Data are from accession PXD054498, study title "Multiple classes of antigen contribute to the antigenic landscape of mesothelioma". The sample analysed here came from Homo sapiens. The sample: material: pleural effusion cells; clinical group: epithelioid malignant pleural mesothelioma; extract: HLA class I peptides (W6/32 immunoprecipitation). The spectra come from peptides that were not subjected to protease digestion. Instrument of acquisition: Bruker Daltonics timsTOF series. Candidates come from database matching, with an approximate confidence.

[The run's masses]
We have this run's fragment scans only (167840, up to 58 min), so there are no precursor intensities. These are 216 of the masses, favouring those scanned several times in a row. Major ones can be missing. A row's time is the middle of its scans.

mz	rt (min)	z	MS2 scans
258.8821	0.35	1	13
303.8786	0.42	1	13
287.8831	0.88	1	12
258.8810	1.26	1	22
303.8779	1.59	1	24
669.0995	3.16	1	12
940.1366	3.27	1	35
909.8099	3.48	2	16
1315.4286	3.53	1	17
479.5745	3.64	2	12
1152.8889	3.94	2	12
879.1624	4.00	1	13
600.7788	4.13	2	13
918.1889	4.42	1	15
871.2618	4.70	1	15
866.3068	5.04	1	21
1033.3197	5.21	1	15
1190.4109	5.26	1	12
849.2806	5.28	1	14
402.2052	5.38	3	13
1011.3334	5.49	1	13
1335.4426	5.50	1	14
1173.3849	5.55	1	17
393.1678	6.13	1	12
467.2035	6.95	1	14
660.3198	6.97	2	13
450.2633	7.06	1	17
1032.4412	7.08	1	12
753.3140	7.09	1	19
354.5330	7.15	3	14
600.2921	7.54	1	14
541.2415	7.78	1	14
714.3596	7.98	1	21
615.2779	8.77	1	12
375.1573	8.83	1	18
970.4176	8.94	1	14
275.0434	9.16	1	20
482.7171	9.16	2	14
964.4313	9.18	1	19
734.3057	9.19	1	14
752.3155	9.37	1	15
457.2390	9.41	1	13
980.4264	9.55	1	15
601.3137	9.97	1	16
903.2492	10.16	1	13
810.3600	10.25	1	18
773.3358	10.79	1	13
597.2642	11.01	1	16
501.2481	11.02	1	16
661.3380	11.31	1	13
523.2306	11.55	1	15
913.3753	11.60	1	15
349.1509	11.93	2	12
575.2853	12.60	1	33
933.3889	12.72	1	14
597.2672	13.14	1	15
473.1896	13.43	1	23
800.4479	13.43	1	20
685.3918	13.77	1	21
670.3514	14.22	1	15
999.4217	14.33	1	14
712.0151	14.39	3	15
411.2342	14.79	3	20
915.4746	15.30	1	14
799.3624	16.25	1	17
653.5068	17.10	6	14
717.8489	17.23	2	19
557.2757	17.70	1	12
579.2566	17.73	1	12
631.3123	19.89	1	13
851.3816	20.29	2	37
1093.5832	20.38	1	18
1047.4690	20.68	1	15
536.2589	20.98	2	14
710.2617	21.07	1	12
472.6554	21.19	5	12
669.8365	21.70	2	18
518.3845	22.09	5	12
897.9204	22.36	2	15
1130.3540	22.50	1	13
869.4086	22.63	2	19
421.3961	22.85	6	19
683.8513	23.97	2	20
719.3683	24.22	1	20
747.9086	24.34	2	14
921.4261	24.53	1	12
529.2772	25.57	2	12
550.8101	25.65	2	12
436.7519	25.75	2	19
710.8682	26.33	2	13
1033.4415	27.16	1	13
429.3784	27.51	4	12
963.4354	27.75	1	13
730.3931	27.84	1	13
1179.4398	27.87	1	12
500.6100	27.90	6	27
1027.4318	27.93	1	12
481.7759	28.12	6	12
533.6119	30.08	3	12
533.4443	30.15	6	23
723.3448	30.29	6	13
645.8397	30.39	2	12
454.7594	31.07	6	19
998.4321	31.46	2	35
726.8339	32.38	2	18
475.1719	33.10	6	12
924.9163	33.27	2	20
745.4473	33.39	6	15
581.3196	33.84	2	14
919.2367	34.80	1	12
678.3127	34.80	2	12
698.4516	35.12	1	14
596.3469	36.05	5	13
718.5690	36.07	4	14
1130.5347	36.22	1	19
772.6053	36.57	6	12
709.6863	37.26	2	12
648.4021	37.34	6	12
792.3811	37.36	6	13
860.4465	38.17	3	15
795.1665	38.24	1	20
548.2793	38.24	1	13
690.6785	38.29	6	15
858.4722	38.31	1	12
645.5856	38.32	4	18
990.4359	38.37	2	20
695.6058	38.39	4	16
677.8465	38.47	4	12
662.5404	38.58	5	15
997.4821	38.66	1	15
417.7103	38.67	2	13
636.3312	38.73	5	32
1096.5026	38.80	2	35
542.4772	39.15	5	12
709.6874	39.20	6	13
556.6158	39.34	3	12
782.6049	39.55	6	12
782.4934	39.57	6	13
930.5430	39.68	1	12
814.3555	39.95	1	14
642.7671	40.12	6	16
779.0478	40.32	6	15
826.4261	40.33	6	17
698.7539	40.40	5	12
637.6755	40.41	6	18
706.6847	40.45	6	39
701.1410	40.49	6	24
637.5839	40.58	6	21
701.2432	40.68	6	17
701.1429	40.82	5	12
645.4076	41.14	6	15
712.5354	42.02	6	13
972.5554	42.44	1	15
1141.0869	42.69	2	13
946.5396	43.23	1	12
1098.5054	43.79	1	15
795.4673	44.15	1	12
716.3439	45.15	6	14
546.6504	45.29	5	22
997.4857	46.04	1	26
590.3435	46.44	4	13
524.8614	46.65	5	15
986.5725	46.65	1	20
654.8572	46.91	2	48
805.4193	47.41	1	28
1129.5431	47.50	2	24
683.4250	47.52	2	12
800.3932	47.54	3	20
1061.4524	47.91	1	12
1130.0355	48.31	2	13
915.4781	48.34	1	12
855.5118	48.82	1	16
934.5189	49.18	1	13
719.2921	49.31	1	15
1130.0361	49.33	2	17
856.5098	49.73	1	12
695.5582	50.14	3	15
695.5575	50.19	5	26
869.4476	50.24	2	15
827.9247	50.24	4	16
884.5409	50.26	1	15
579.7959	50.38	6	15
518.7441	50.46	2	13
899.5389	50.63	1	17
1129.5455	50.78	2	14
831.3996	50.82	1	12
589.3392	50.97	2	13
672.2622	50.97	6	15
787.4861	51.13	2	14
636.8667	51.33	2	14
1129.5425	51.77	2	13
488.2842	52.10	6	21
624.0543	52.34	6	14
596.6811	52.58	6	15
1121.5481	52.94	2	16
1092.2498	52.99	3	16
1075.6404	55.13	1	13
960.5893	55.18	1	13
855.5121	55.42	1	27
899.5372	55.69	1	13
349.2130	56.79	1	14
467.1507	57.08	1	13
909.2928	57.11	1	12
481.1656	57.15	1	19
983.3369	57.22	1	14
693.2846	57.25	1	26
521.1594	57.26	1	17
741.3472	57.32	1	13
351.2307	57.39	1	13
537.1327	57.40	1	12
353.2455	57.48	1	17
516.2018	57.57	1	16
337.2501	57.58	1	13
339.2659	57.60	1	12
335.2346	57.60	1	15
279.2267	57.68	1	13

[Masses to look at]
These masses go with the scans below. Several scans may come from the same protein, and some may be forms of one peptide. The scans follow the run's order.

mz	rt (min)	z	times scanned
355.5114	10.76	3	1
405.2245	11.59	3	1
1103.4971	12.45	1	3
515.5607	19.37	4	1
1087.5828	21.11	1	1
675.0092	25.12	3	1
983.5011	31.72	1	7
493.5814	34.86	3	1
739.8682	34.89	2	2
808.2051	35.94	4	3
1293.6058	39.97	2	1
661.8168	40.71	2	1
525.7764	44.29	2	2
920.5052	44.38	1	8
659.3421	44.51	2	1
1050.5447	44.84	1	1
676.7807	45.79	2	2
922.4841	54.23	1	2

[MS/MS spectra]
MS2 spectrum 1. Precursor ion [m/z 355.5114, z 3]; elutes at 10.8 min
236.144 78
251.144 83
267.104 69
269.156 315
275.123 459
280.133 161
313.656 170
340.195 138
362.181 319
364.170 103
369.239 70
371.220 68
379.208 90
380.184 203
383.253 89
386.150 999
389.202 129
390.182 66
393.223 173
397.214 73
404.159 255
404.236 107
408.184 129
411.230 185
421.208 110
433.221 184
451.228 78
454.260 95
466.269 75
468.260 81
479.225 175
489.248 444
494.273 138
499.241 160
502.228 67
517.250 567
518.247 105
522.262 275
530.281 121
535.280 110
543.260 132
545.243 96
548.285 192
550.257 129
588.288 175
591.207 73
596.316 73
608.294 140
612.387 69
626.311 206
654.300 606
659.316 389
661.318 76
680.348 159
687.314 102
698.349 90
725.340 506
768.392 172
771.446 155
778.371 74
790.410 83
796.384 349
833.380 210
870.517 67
Interpreted peaks:
y2 +HL 269.156
y3 +A 340.195
y4 +A 411.230
y5 +H 548.285
y7 +EL 790.410
b2 +HH 275.123
b3 +E 404.159
b4 +L 517.250
b5 +H 654.300
b6 +A 725.340
b7 +A 796.384
y2-H2O 251.144
y4-H2O 393.223
b3-H2O 386.150
b4-H2O 499.241
b7-H2O 778.371
a4 489.248
a5 626.311
internal HE 267.104
internal HAA 280.133
internal HEL-H2O 362.181
internal HEL 380.184
internal ELHA 451.228
b4 isotope 518.247
Peptide call: HHELHAAHL, probability 0.90
From: DENN domain-containing protein 3 (DENND3, A2RUS2)

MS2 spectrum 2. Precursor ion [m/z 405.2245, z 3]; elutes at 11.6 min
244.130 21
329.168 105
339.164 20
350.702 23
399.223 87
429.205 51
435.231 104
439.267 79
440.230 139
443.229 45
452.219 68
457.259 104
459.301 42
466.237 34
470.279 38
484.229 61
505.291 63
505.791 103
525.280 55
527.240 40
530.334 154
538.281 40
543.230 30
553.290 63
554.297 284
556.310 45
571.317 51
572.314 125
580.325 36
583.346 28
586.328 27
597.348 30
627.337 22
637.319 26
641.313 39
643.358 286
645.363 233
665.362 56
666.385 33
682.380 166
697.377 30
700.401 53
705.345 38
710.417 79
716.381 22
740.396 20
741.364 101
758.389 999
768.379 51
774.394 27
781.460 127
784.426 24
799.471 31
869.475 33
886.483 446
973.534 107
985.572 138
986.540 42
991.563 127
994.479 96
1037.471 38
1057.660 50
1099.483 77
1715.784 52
Interpreted peaks:
y4 586.328
y5 +G 643.358
y6 +D 758.389
y7 +K 886.483
y8 +V 985.572
b5 571.317
b7 +GR 784.426
b9++ +PK 505.291
y6-H2O 740.396
y6-NH3 741.364
y7-NH3 869.475
y7-NH3++ 435.231
b4-NH3 439.267
b5-H2O 553.290
b5-NH3 554.297
b9-H2O 991.563
precursor-H2O+++ 399.223
internal KD 244.130
Peptide call: EVVKDGRPKW, probability 0.99
From: Protein PRRC2B (PRRC2B, Q5JSZ5)

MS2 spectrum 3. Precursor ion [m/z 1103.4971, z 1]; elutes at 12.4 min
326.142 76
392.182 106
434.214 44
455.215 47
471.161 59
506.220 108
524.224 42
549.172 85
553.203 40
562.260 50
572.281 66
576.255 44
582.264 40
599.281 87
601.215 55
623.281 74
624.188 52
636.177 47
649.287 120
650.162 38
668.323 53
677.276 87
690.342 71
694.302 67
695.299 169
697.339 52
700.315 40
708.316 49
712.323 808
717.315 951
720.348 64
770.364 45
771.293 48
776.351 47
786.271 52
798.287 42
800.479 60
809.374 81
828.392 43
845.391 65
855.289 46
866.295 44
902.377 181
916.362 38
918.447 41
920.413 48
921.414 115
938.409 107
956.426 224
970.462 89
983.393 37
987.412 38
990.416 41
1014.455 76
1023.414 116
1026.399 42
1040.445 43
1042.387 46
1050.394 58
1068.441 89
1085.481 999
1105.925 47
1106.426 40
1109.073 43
Interpreted peaks:
y3 +PEF 392.182
y4 +N 506.220
y6 +PN 717.315
b6 712.323
b7 +P 809.374
b8 +E 938.409
y7-NH3 828.392
y8-H2O 956.426
b6-H2O 694.302
b6-NH3 695.299
b8-H2O 920.413
precursor-H2O 1085.481
internal PNN 326.142
Peptide call: EEKPNNPEF, probability 0.99
From: Interferon-induced protein with tetratricopeptide repeats 3 (IFIT3, O14879)

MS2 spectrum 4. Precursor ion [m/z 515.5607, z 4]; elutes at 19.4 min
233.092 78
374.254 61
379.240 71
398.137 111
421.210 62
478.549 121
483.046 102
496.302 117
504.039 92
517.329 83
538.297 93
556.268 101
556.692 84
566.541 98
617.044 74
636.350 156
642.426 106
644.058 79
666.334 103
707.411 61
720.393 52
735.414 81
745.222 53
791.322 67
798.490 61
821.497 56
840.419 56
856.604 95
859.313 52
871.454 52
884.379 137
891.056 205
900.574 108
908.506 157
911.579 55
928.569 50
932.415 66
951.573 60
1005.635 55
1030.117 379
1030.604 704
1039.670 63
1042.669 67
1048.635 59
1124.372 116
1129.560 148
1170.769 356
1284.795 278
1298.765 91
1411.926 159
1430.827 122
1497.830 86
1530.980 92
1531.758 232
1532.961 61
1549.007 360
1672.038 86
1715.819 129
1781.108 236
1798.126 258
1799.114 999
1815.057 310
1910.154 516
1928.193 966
Interpreted peaks:
y7 856.604
y9 +AD 1042.669
y10 +K 1170.769
y11++ +L 642.426
y12 +K 1411.926
y13 +H 1549.007
y15 +HI 1799.114
b3 +MEH 398.137
b15 1815.057
b16 +L 1928.193
y13-H2O 1530.980
y15-H2O 1781.108
y15-H2O++ 891.056
b7-H2O 871.454
b16-H2O 1910.154
a2 233.092
precursor++ 1030.117
internal IHK 379.240
precursor++ isotope 1030.604
Peptide call: MEHIHKLKADKARKKLL, probability 0.99
From: Large ribosomal subunit protein eL19 (RPL19, P84098)

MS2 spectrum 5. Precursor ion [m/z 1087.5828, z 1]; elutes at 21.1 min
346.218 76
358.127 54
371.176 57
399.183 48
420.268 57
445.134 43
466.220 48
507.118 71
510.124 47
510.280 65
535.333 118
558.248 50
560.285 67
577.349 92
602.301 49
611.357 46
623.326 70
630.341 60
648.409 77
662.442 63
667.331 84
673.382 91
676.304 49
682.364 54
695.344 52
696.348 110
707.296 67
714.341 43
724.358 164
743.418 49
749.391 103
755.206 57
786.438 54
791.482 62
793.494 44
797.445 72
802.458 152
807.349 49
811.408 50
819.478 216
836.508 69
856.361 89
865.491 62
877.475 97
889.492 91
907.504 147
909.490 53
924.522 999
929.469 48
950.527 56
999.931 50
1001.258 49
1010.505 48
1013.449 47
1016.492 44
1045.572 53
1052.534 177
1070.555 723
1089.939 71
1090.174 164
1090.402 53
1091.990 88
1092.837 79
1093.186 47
Interpreted peaks:
y5 667.331
y6 +G 724.358
y8 +II 950.527
b5 577.349
b7 +IE 819.478
b7-NH3 802.458
b8-NH3 889.492
a7 791.482
precursor-NH3 1070.555
Peptide call: HIIGRIESY, probability 0.99
From: Repressor of RNA polymerase III transcription MAF1 homolog (MAF1, Q9H063)

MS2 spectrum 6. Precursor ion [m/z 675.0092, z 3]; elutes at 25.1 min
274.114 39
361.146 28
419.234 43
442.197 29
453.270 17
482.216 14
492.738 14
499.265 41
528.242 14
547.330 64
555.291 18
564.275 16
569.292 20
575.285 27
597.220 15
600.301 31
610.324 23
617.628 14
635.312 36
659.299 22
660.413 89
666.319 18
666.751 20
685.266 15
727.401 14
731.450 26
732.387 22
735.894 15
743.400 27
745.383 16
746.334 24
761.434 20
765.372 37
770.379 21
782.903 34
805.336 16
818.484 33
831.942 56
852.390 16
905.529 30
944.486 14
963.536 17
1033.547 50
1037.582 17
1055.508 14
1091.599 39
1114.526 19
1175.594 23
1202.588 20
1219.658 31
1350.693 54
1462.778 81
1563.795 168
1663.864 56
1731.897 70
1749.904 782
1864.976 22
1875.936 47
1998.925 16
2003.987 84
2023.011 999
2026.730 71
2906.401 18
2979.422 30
Interpreted peaks:
y3 +RPF 419.234
y4 +K 547.330
y5 +L 660.413
y6 +A 731.450
y7 +S 818.484
y8 +S 905.529
y8++ 453.270
y10 +AG 1033.547
y12 +EG 1219.658
y12++ 610.324
y14 +DK 1462.778
y15 +T 1563.795
y16++ +V 831.942
y17 +S 1749.904
b2 +SW 274.114
b3 +S 361.146
y12-NH3 1202.588
y17-H2O 1731.897
b4-H2O 442.197
precursor 2023.011
Peptide call: SWSVTDKEGAGSSALKRPF, probability 0.99
From: Spermatid perinuclear RNA-binding protein (STRBP, Q96SI9)

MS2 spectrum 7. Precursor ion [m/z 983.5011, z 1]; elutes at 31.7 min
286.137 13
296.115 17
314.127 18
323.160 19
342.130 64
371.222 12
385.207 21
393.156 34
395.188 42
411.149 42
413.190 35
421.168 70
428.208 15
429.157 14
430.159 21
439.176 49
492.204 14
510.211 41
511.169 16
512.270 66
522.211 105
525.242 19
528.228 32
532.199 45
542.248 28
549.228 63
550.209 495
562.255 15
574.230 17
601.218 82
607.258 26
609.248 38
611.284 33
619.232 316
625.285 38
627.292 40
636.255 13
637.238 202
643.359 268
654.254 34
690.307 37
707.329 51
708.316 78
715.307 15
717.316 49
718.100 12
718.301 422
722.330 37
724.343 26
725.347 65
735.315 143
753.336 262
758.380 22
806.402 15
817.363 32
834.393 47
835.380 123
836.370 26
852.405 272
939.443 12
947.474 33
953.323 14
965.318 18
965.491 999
Interpreted peaks:
y6 643.359
y7 +D 758.380
b6 654.254
b7 +V 753.336
b8 +V 852.405
b4-NH3 421.168
b5-H2O 549.228
b5-NH3 550.209
b6-H2O 636.255
b6-NH3 637.238
b7-H2O 735.315
b8-H2O 834.393
b8-NH3 835.380
a7 725.347
precursor-H2O 965.491
internal PES 314.127
internal DPE 342.130
internal DPES 429.157
internal PDPE 439.176
internal PESVV 512.270
internal PDPESV 625.285
b8-NH3 isotope 836.370
Peptide call: QPDPESVVL, probability 0.99
From: SEC23-interacting protein (SEC23IP, Q9Y6Y8)

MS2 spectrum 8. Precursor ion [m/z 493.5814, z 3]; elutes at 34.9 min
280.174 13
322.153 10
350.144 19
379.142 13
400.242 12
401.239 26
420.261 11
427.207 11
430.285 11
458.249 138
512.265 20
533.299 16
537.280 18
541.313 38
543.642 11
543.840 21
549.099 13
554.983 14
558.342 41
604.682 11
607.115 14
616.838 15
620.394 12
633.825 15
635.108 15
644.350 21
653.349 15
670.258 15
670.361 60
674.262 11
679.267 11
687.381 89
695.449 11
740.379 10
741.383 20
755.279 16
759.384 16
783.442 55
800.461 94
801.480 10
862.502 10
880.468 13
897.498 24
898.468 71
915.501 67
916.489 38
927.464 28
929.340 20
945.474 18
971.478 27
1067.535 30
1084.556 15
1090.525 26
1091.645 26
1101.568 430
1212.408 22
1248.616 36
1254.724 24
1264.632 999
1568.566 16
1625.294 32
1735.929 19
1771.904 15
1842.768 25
Interpreted peaks:
y3 +VRR 430.285
y5 +GA 558.342
y6 +E 687.381
y7 +I 800.461
y8 +D 915.501
y8++ 458.249
y9 +W 1101.568
y10 +Y 1264.632
b5 679.267
y5-NH3 541.313
y6-NH3 670.361
y7-NH3 783.442
y8-NH3 898.468
y9-NH3 1084.556
internal YW-CO 322.153
internal YW 350.144
y8 isotope 916.489
Peptide call: DVYWDIEGAVRR, probability 0.99
From: GPI-anchor transamidase component PIGS (PIGS, Q96S52)

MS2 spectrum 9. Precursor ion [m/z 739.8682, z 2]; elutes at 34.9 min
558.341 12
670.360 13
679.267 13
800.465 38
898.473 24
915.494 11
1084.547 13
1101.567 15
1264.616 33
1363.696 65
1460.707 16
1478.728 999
Same neutral mass as scan 8, at another charge and at about the same time. The peaks in common include scan 8's b5, y5, y7, y8 and y9.
Interpreted peaks:
y5 558.341
y7 +IE 800.465
y8 +D 915.494
y9 +W 1101.567
y11 +VY 1363.696
b5 679.267
y6-NH3 670.360
y8-NH3 898.473
y9-NH3 1084.547
precursor 1478.728
Peptide call: DVYWDIEGAVRR, probability 0.99
From: GPI-anchor transamidase component PIGS (PIGS, Q96S52)

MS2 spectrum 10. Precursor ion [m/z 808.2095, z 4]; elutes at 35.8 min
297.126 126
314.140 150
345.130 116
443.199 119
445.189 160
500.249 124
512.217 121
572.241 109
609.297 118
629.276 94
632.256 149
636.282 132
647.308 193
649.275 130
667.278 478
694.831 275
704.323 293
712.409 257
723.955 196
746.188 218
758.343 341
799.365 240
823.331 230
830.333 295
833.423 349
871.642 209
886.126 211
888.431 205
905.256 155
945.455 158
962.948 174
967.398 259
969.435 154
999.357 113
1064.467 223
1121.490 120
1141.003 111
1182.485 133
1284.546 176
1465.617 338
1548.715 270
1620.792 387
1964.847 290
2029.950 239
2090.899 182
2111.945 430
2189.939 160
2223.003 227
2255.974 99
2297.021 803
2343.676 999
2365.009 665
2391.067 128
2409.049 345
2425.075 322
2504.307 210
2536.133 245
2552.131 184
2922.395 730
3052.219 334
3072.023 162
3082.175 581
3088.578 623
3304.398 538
Interpreted peaks: nothing assigned
Peptide call: no confident match
Some peaks fit a peptide that may have been co-isolated: QGQFWGQKPWSQHYHQGYY, charge 3, m/z 809.03; its peaks: y5 667.278, b6 704.323, y7 967.398, y9 1182.485, y11 1465.617, y16 2111.945, y18 2297.021

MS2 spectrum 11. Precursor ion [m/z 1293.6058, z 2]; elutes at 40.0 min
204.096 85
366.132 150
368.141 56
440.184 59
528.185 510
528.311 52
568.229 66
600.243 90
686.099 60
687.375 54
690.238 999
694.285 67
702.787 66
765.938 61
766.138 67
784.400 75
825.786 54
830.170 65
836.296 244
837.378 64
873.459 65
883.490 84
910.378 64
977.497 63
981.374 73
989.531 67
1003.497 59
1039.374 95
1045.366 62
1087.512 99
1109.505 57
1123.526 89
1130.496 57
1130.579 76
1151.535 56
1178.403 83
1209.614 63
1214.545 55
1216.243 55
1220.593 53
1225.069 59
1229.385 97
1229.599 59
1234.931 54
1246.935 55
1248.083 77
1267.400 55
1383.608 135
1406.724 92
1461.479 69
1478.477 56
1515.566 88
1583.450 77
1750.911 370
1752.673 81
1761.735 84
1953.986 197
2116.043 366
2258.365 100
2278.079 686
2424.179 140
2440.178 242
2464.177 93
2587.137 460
Interpreted peaks: nothing assigned
Peptide call: unknown

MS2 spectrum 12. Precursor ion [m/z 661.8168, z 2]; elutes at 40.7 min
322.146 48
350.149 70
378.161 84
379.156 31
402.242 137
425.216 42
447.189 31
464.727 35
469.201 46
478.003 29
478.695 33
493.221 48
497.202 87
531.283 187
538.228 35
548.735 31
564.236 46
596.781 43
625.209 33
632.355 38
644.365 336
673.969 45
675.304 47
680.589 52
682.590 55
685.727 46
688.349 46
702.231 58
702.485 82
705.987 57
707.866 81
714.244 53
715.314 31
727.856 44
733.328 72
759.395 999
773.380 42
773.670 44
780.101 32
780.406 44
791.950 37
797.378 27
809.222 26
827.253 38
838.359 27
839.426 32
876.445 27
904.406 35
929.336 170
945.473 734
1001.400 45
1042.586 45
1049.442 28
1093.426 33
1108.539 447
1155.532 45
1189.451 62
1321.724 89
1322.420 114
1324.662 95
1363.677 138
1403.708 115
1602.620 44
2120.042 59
Relative to scan 9, the neutral mass is about 156.10 Da lighter. Shifted by that mass: that scan's y5 to 402.242 (y4 here), y7 to 644.365 (y6 here), y8 to 759.395 (y7 here), y9 to 945.473 (y8 here).
Interpreted peaks:
y4 402.242
y5 +E 531.283
y6 +I 644.365
y7 +D 759.395
y8 +W 945.473
y9 +Y 1108.539
b3 +DVY 378.161
b4 +W 564.236
b9 1049.442
y8-NH3++ 464.727
internal YW-CO 322.146
internal YW 350.149
Peptide call: DVYWDIEGAVR, probability 0.99
From: GPI-anchor transamidase component PIGS (PIGS, Q96S52)

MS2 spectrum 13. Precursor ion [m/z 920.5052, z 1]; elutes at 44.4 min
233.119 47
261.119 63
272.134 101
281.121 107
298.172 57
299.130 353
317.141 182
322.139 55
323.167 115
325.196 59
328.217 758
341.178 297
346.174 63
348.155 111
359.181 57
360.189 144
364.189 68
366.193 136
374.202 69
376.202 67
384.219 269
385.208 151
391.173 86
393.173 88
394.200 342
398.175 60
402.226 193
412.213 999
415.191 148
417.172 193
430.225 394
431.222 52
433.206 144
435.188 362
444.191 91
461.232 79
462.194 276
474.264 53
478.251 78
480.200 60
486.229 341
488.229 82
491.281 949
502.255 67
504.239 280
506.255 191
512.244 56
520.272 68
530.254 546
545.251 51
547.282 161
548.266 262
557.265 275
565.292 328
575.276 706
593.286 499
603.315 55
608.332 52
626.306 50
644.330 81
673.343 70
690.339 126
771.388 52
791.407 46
Interpreted peaks:
y3 +PVL 328.217
y4 +Y 491.281
b4 317.141
b5 +L 430.225
b6 +Y 593.286
b7 +P 690.339
b4-H2O 299.130
b5-H2O 412.213
b6-H2O 575.276
b8-H2O 771.388
a5 402.226
a6 565.292
internal YP 261.119
internal YPV 360.189
internal LYP 374.202
internal SLYP 461.232
b5 isotope 431.222
Peptide call: SAASLYPVL, probability 0.99
From: GPI-anchor transamidase component PIGS (PIGS, Q96S52)

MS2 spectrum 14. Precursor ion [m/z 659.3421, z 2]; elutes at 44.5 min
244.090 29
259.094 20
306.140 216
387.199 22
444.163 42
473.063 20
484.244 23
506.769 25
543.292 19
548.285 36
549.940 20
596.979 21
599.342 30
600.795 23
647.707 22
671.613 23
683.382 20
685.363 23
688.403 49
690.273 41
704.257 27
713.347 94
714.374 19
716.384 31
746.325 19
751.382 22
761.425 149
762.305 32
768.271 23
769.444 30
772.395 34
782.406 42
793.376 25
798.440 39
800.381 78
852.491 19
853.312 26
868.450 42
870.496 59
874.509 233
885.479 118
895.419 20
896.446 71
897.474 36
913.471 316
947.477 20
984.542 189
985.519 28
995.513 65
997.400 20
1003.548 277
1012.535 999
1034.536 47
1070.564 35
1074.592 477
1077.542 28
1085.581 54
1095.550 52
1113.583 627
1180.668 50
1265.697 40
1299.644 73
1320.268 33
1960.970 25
Interpreted peaks:
y2 +TW 306.140
y6 761.425
y7 +I 874.509
y8 +E 1003.548
y9 +A 1074.592
b2 +DQ 244.090
b4 +AE 444.163
b6 +IR 713.347
b7 +S 800.381
b8 +L 913.471
b9 +V 1012.535
b9++ 506.769
b10 +T 1113.583
y3-H2O 387.199
b8-NH3 896.446
b9-NH3 995.513
b10-H2O 1095.550
b10-H2O++ 548.285
a6 685.363
a7 772.395
a8 885.479
a9 984.542
a10 1085.581
Peptide call: DQAEIRSLVTW, probability 0.99
From: Interferon-induced protein with tetratricopeptide repeats 3 (IFIT3, O14879) (or a close relative)

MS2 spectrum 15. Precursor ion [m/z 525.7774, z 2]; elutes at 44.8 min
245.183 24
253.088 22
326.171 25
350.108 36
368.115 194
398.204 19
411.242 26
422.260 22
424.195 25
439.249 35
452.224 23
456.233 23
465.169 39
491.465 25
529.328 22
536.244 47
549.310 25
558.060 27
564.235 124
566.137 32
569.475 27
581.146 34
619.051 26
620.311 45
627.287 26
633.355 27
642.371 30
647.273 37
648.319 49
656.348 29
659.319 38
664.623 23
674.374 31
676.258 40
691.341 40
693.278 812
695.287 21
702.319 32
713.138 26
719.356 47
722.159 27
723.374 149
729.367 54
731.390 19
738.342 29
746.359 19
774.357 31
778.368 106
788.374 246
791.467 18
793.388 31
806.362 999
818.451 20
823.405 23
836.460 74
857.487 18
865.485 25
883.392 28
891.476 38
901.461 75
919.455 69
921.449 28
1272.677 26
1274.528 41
Interpreted peaks:
y2 +IL 245.183
b2 +DH 253.088
b3 +D 368.115
b4 +P 465.169
b5 +V 564.235
b6 +E 693.278
b7 +I 806.362
b8 +I 919.455
b3-H2O 350.108
a5 536.244
a7 778.368
internal PVE 326.171
internal PVEI 439.249
Peptide call: DHDPVEIIL, probability 0.99
From: Sentrin-specific protease 6 (SENP6, Q9GZR1)

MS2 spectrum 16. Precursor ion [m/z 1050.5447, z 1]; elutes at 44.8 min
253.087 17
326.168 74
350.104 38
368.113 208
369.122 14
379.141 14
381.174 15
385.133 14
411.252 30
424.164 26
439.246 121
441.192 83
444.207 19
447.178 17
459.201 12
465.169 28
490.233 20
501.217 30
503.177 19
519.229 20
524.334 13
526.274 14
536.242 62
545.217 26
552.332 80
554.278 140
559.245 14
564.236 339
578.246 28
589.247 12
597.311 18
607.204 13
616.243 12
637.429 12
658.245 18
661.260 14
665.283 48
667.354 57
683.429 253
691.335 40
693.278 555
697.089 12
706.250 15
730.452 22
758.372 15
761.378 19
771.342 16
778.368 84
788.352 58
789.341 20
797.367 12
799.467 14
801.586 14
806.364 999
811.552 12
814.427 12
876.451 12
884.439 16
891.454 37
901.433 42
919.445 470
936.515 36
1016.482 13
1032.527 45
Same neutral mass as scan 15, at another charge and at about the same time. The peaks in common include that scan's b3, b4, b5, b6, b7 and b8.
Interpreted peaks:
y6 683.429
b3 +DHD 368.113
b4 +P 465.169
b5 +V 564.236
b6 +E 693.278
b7 +I 806.364
b8 +I 919.445
b7-H2O 788.352
b8-H2O 901.433
a5 536.242
a6 665.283
a7 778.368
a8 891.454
precursor-H2O 1032.527
internal HD 253.087
internal PVE 326.168
internal PVEI 439.246
internal DPVE 441.192
internal PVEII 552.332
b3 isotope 369.122
Peptide call: DHDPVEIIL, probability 0.99
From: Sentrin-specific protease 6 (SENP6, Q9GZR1)

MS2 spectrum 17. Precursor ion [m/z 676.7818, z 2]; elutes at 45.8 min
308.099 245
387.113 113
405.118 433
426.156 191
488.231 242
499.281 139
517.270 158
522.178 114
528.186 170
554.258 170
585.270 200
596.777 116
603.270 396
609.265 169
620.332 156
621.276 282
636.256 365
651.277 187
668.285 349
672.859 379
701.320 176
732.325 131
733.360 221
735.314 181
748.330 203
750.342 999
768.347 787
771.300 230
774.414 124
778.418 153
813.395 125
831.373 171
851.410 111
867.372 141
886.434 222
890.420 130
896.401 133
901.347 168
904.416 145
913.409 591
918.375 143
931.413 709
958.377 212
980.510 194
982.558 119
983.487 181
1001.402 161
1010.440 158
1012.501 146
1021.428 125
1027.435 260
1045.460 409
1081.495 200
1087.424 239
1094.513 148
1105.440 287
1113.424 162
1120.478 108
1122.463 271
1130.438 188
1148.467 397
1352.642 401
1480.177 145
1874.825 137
Interpreted peaks:
y2 +CW 308.099
y8 1122.463
b5 621.276
b6 +F 768.347
b7 +Y 931.413
b8 +N 1045.460
b9 +C 1148.467
y3-NH3 405.118
y7-NH3 958.377
y8-NH3 1105.440
b5-H2O 603.270
b6-H2O 750.342
b7-H2O 913.409
b8-H2O 1027.435
b9-H2O 1130.438
a9 1120.478
precursor-NH3++ 668.285
internal DFY 426.156
internal FYNC 528.186
internal KDFY 554.258
Peptide call: ETFKDFYNCW, probability 0.99
From: DENN domain-containing protein 3 (DENND3, A2RUS2)

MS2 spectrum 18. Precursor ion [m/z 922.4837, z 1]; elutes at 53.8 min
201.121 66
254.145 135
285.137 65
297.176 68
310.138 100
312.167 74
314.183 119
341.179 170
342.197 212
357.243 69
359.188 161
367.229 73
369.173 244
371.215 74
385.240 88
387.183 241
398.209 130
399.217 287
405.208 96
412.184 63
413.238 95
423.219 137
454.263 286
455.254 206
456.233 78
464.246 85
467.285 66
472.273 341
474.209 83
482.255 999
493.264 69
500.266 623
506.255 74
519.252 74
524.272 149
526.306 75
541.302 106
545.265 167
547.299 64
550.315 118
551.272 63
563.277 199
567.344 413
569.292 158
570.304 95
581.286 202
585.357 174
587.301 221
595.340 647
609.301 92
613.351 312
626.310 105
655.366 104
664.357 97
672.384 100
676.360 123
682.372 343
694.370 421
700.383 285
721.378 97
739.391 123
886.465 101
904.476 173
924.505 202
Interpreted peaks:
y3 +SGF 310.138
y4 +L 423.219
y5 +T 524.272
y6 +G 581.286
y7 +I 694.370
b3 +DII 342.197
b4 +G 399.217
b5 +T 500.266
b6 +L 613.351
b7 +S 700.383
y4-H2O 405.208
y5-H2O 506.255
y6-H2O 563.277
y7-H2O 676.360
b5-H2O 482.255
b6-H2O 595.340
b7-H2O 682.372
b8-H2O 739.391
a2 201.121
a5 472.273
a6 585.357
a7 672.384
precursor-H2O 904.476
internal GTLS 359.188
internal IIGT 385.240
Peptide call: DIIGTLSGF, probability 0.99
From: Magnesium transporter NIPA3 (NIPAL1, Q6NVV3)

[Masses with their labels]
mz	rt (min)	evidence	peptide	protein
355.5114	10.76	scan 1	HHELHAAHL	DENND3
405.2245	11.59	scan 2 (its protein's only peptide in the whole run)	EVVKDGRPKW	PRRC2B (rests on one peptide)
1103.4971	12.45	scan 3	EEKPNNPEF	IFIT3
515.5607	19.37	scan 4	MEHIHKLKADKARKKLL	RPL19
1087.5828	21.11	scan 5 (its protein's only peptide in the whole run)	HIIGRIESY	MAF1 (rests on one peptide)
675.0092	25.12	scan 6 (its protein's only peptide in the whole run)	SWSVTDKEGAGSSALKRPF	STRBP (rests on one peptide)
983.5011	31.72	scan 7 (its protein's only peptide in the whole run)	QPDPESVVL	SEC23IP (rests on one peptide)
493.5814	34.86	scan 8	DVYWDIEGAVRR	PIGS
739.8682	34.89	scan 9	DVYWDIEGAVRR	PIGS
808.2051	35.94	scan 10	not assigned	-
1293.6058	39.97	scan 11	not assigned	-
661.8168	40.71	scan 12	DVYWDIEGAVR	PIGS
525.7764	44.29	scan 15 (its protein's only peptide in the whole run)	DHDPVEIIL	SENP6 (rests on one peptide)
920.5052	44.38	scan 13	SAASLYPVL	PIGS
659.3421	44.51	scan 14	DQAEIRSLVTW	IFIT3 (or a close relative)
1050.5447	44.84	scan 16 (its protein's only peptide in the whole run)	DHDPVEIIL	SENP6 (rests on one peptide)
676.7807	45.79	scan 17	ETFKDFYNCW	DENND3
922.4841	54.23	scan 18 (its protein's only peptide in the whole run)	DIIGTLSGF	NIPAL1 (rests on one peptide)

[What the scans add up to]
- Scans 1 and 17: 2 peptides of DENN domain-containing protein 3 (DENND3, A2RUS2). These scans cover residues 326-334 and 687-696 of its 1198 residues.
- Scans 3 and 14: 2 peptides of Interferon-induced protein with tetratricopeptide repeats 3 (IFIT3, O14879). These scans cover residues 87-97 and 164-172 of its 490 residues. 1 of the peptides could also come from a close relative.
- Scans 8, 9, 12 and 13: 3 peptides of GPI-anchor transamidase component PIGS (PIGS, Q96S52). These scans cover residues 242-253 and 314-322 of its 555 residues.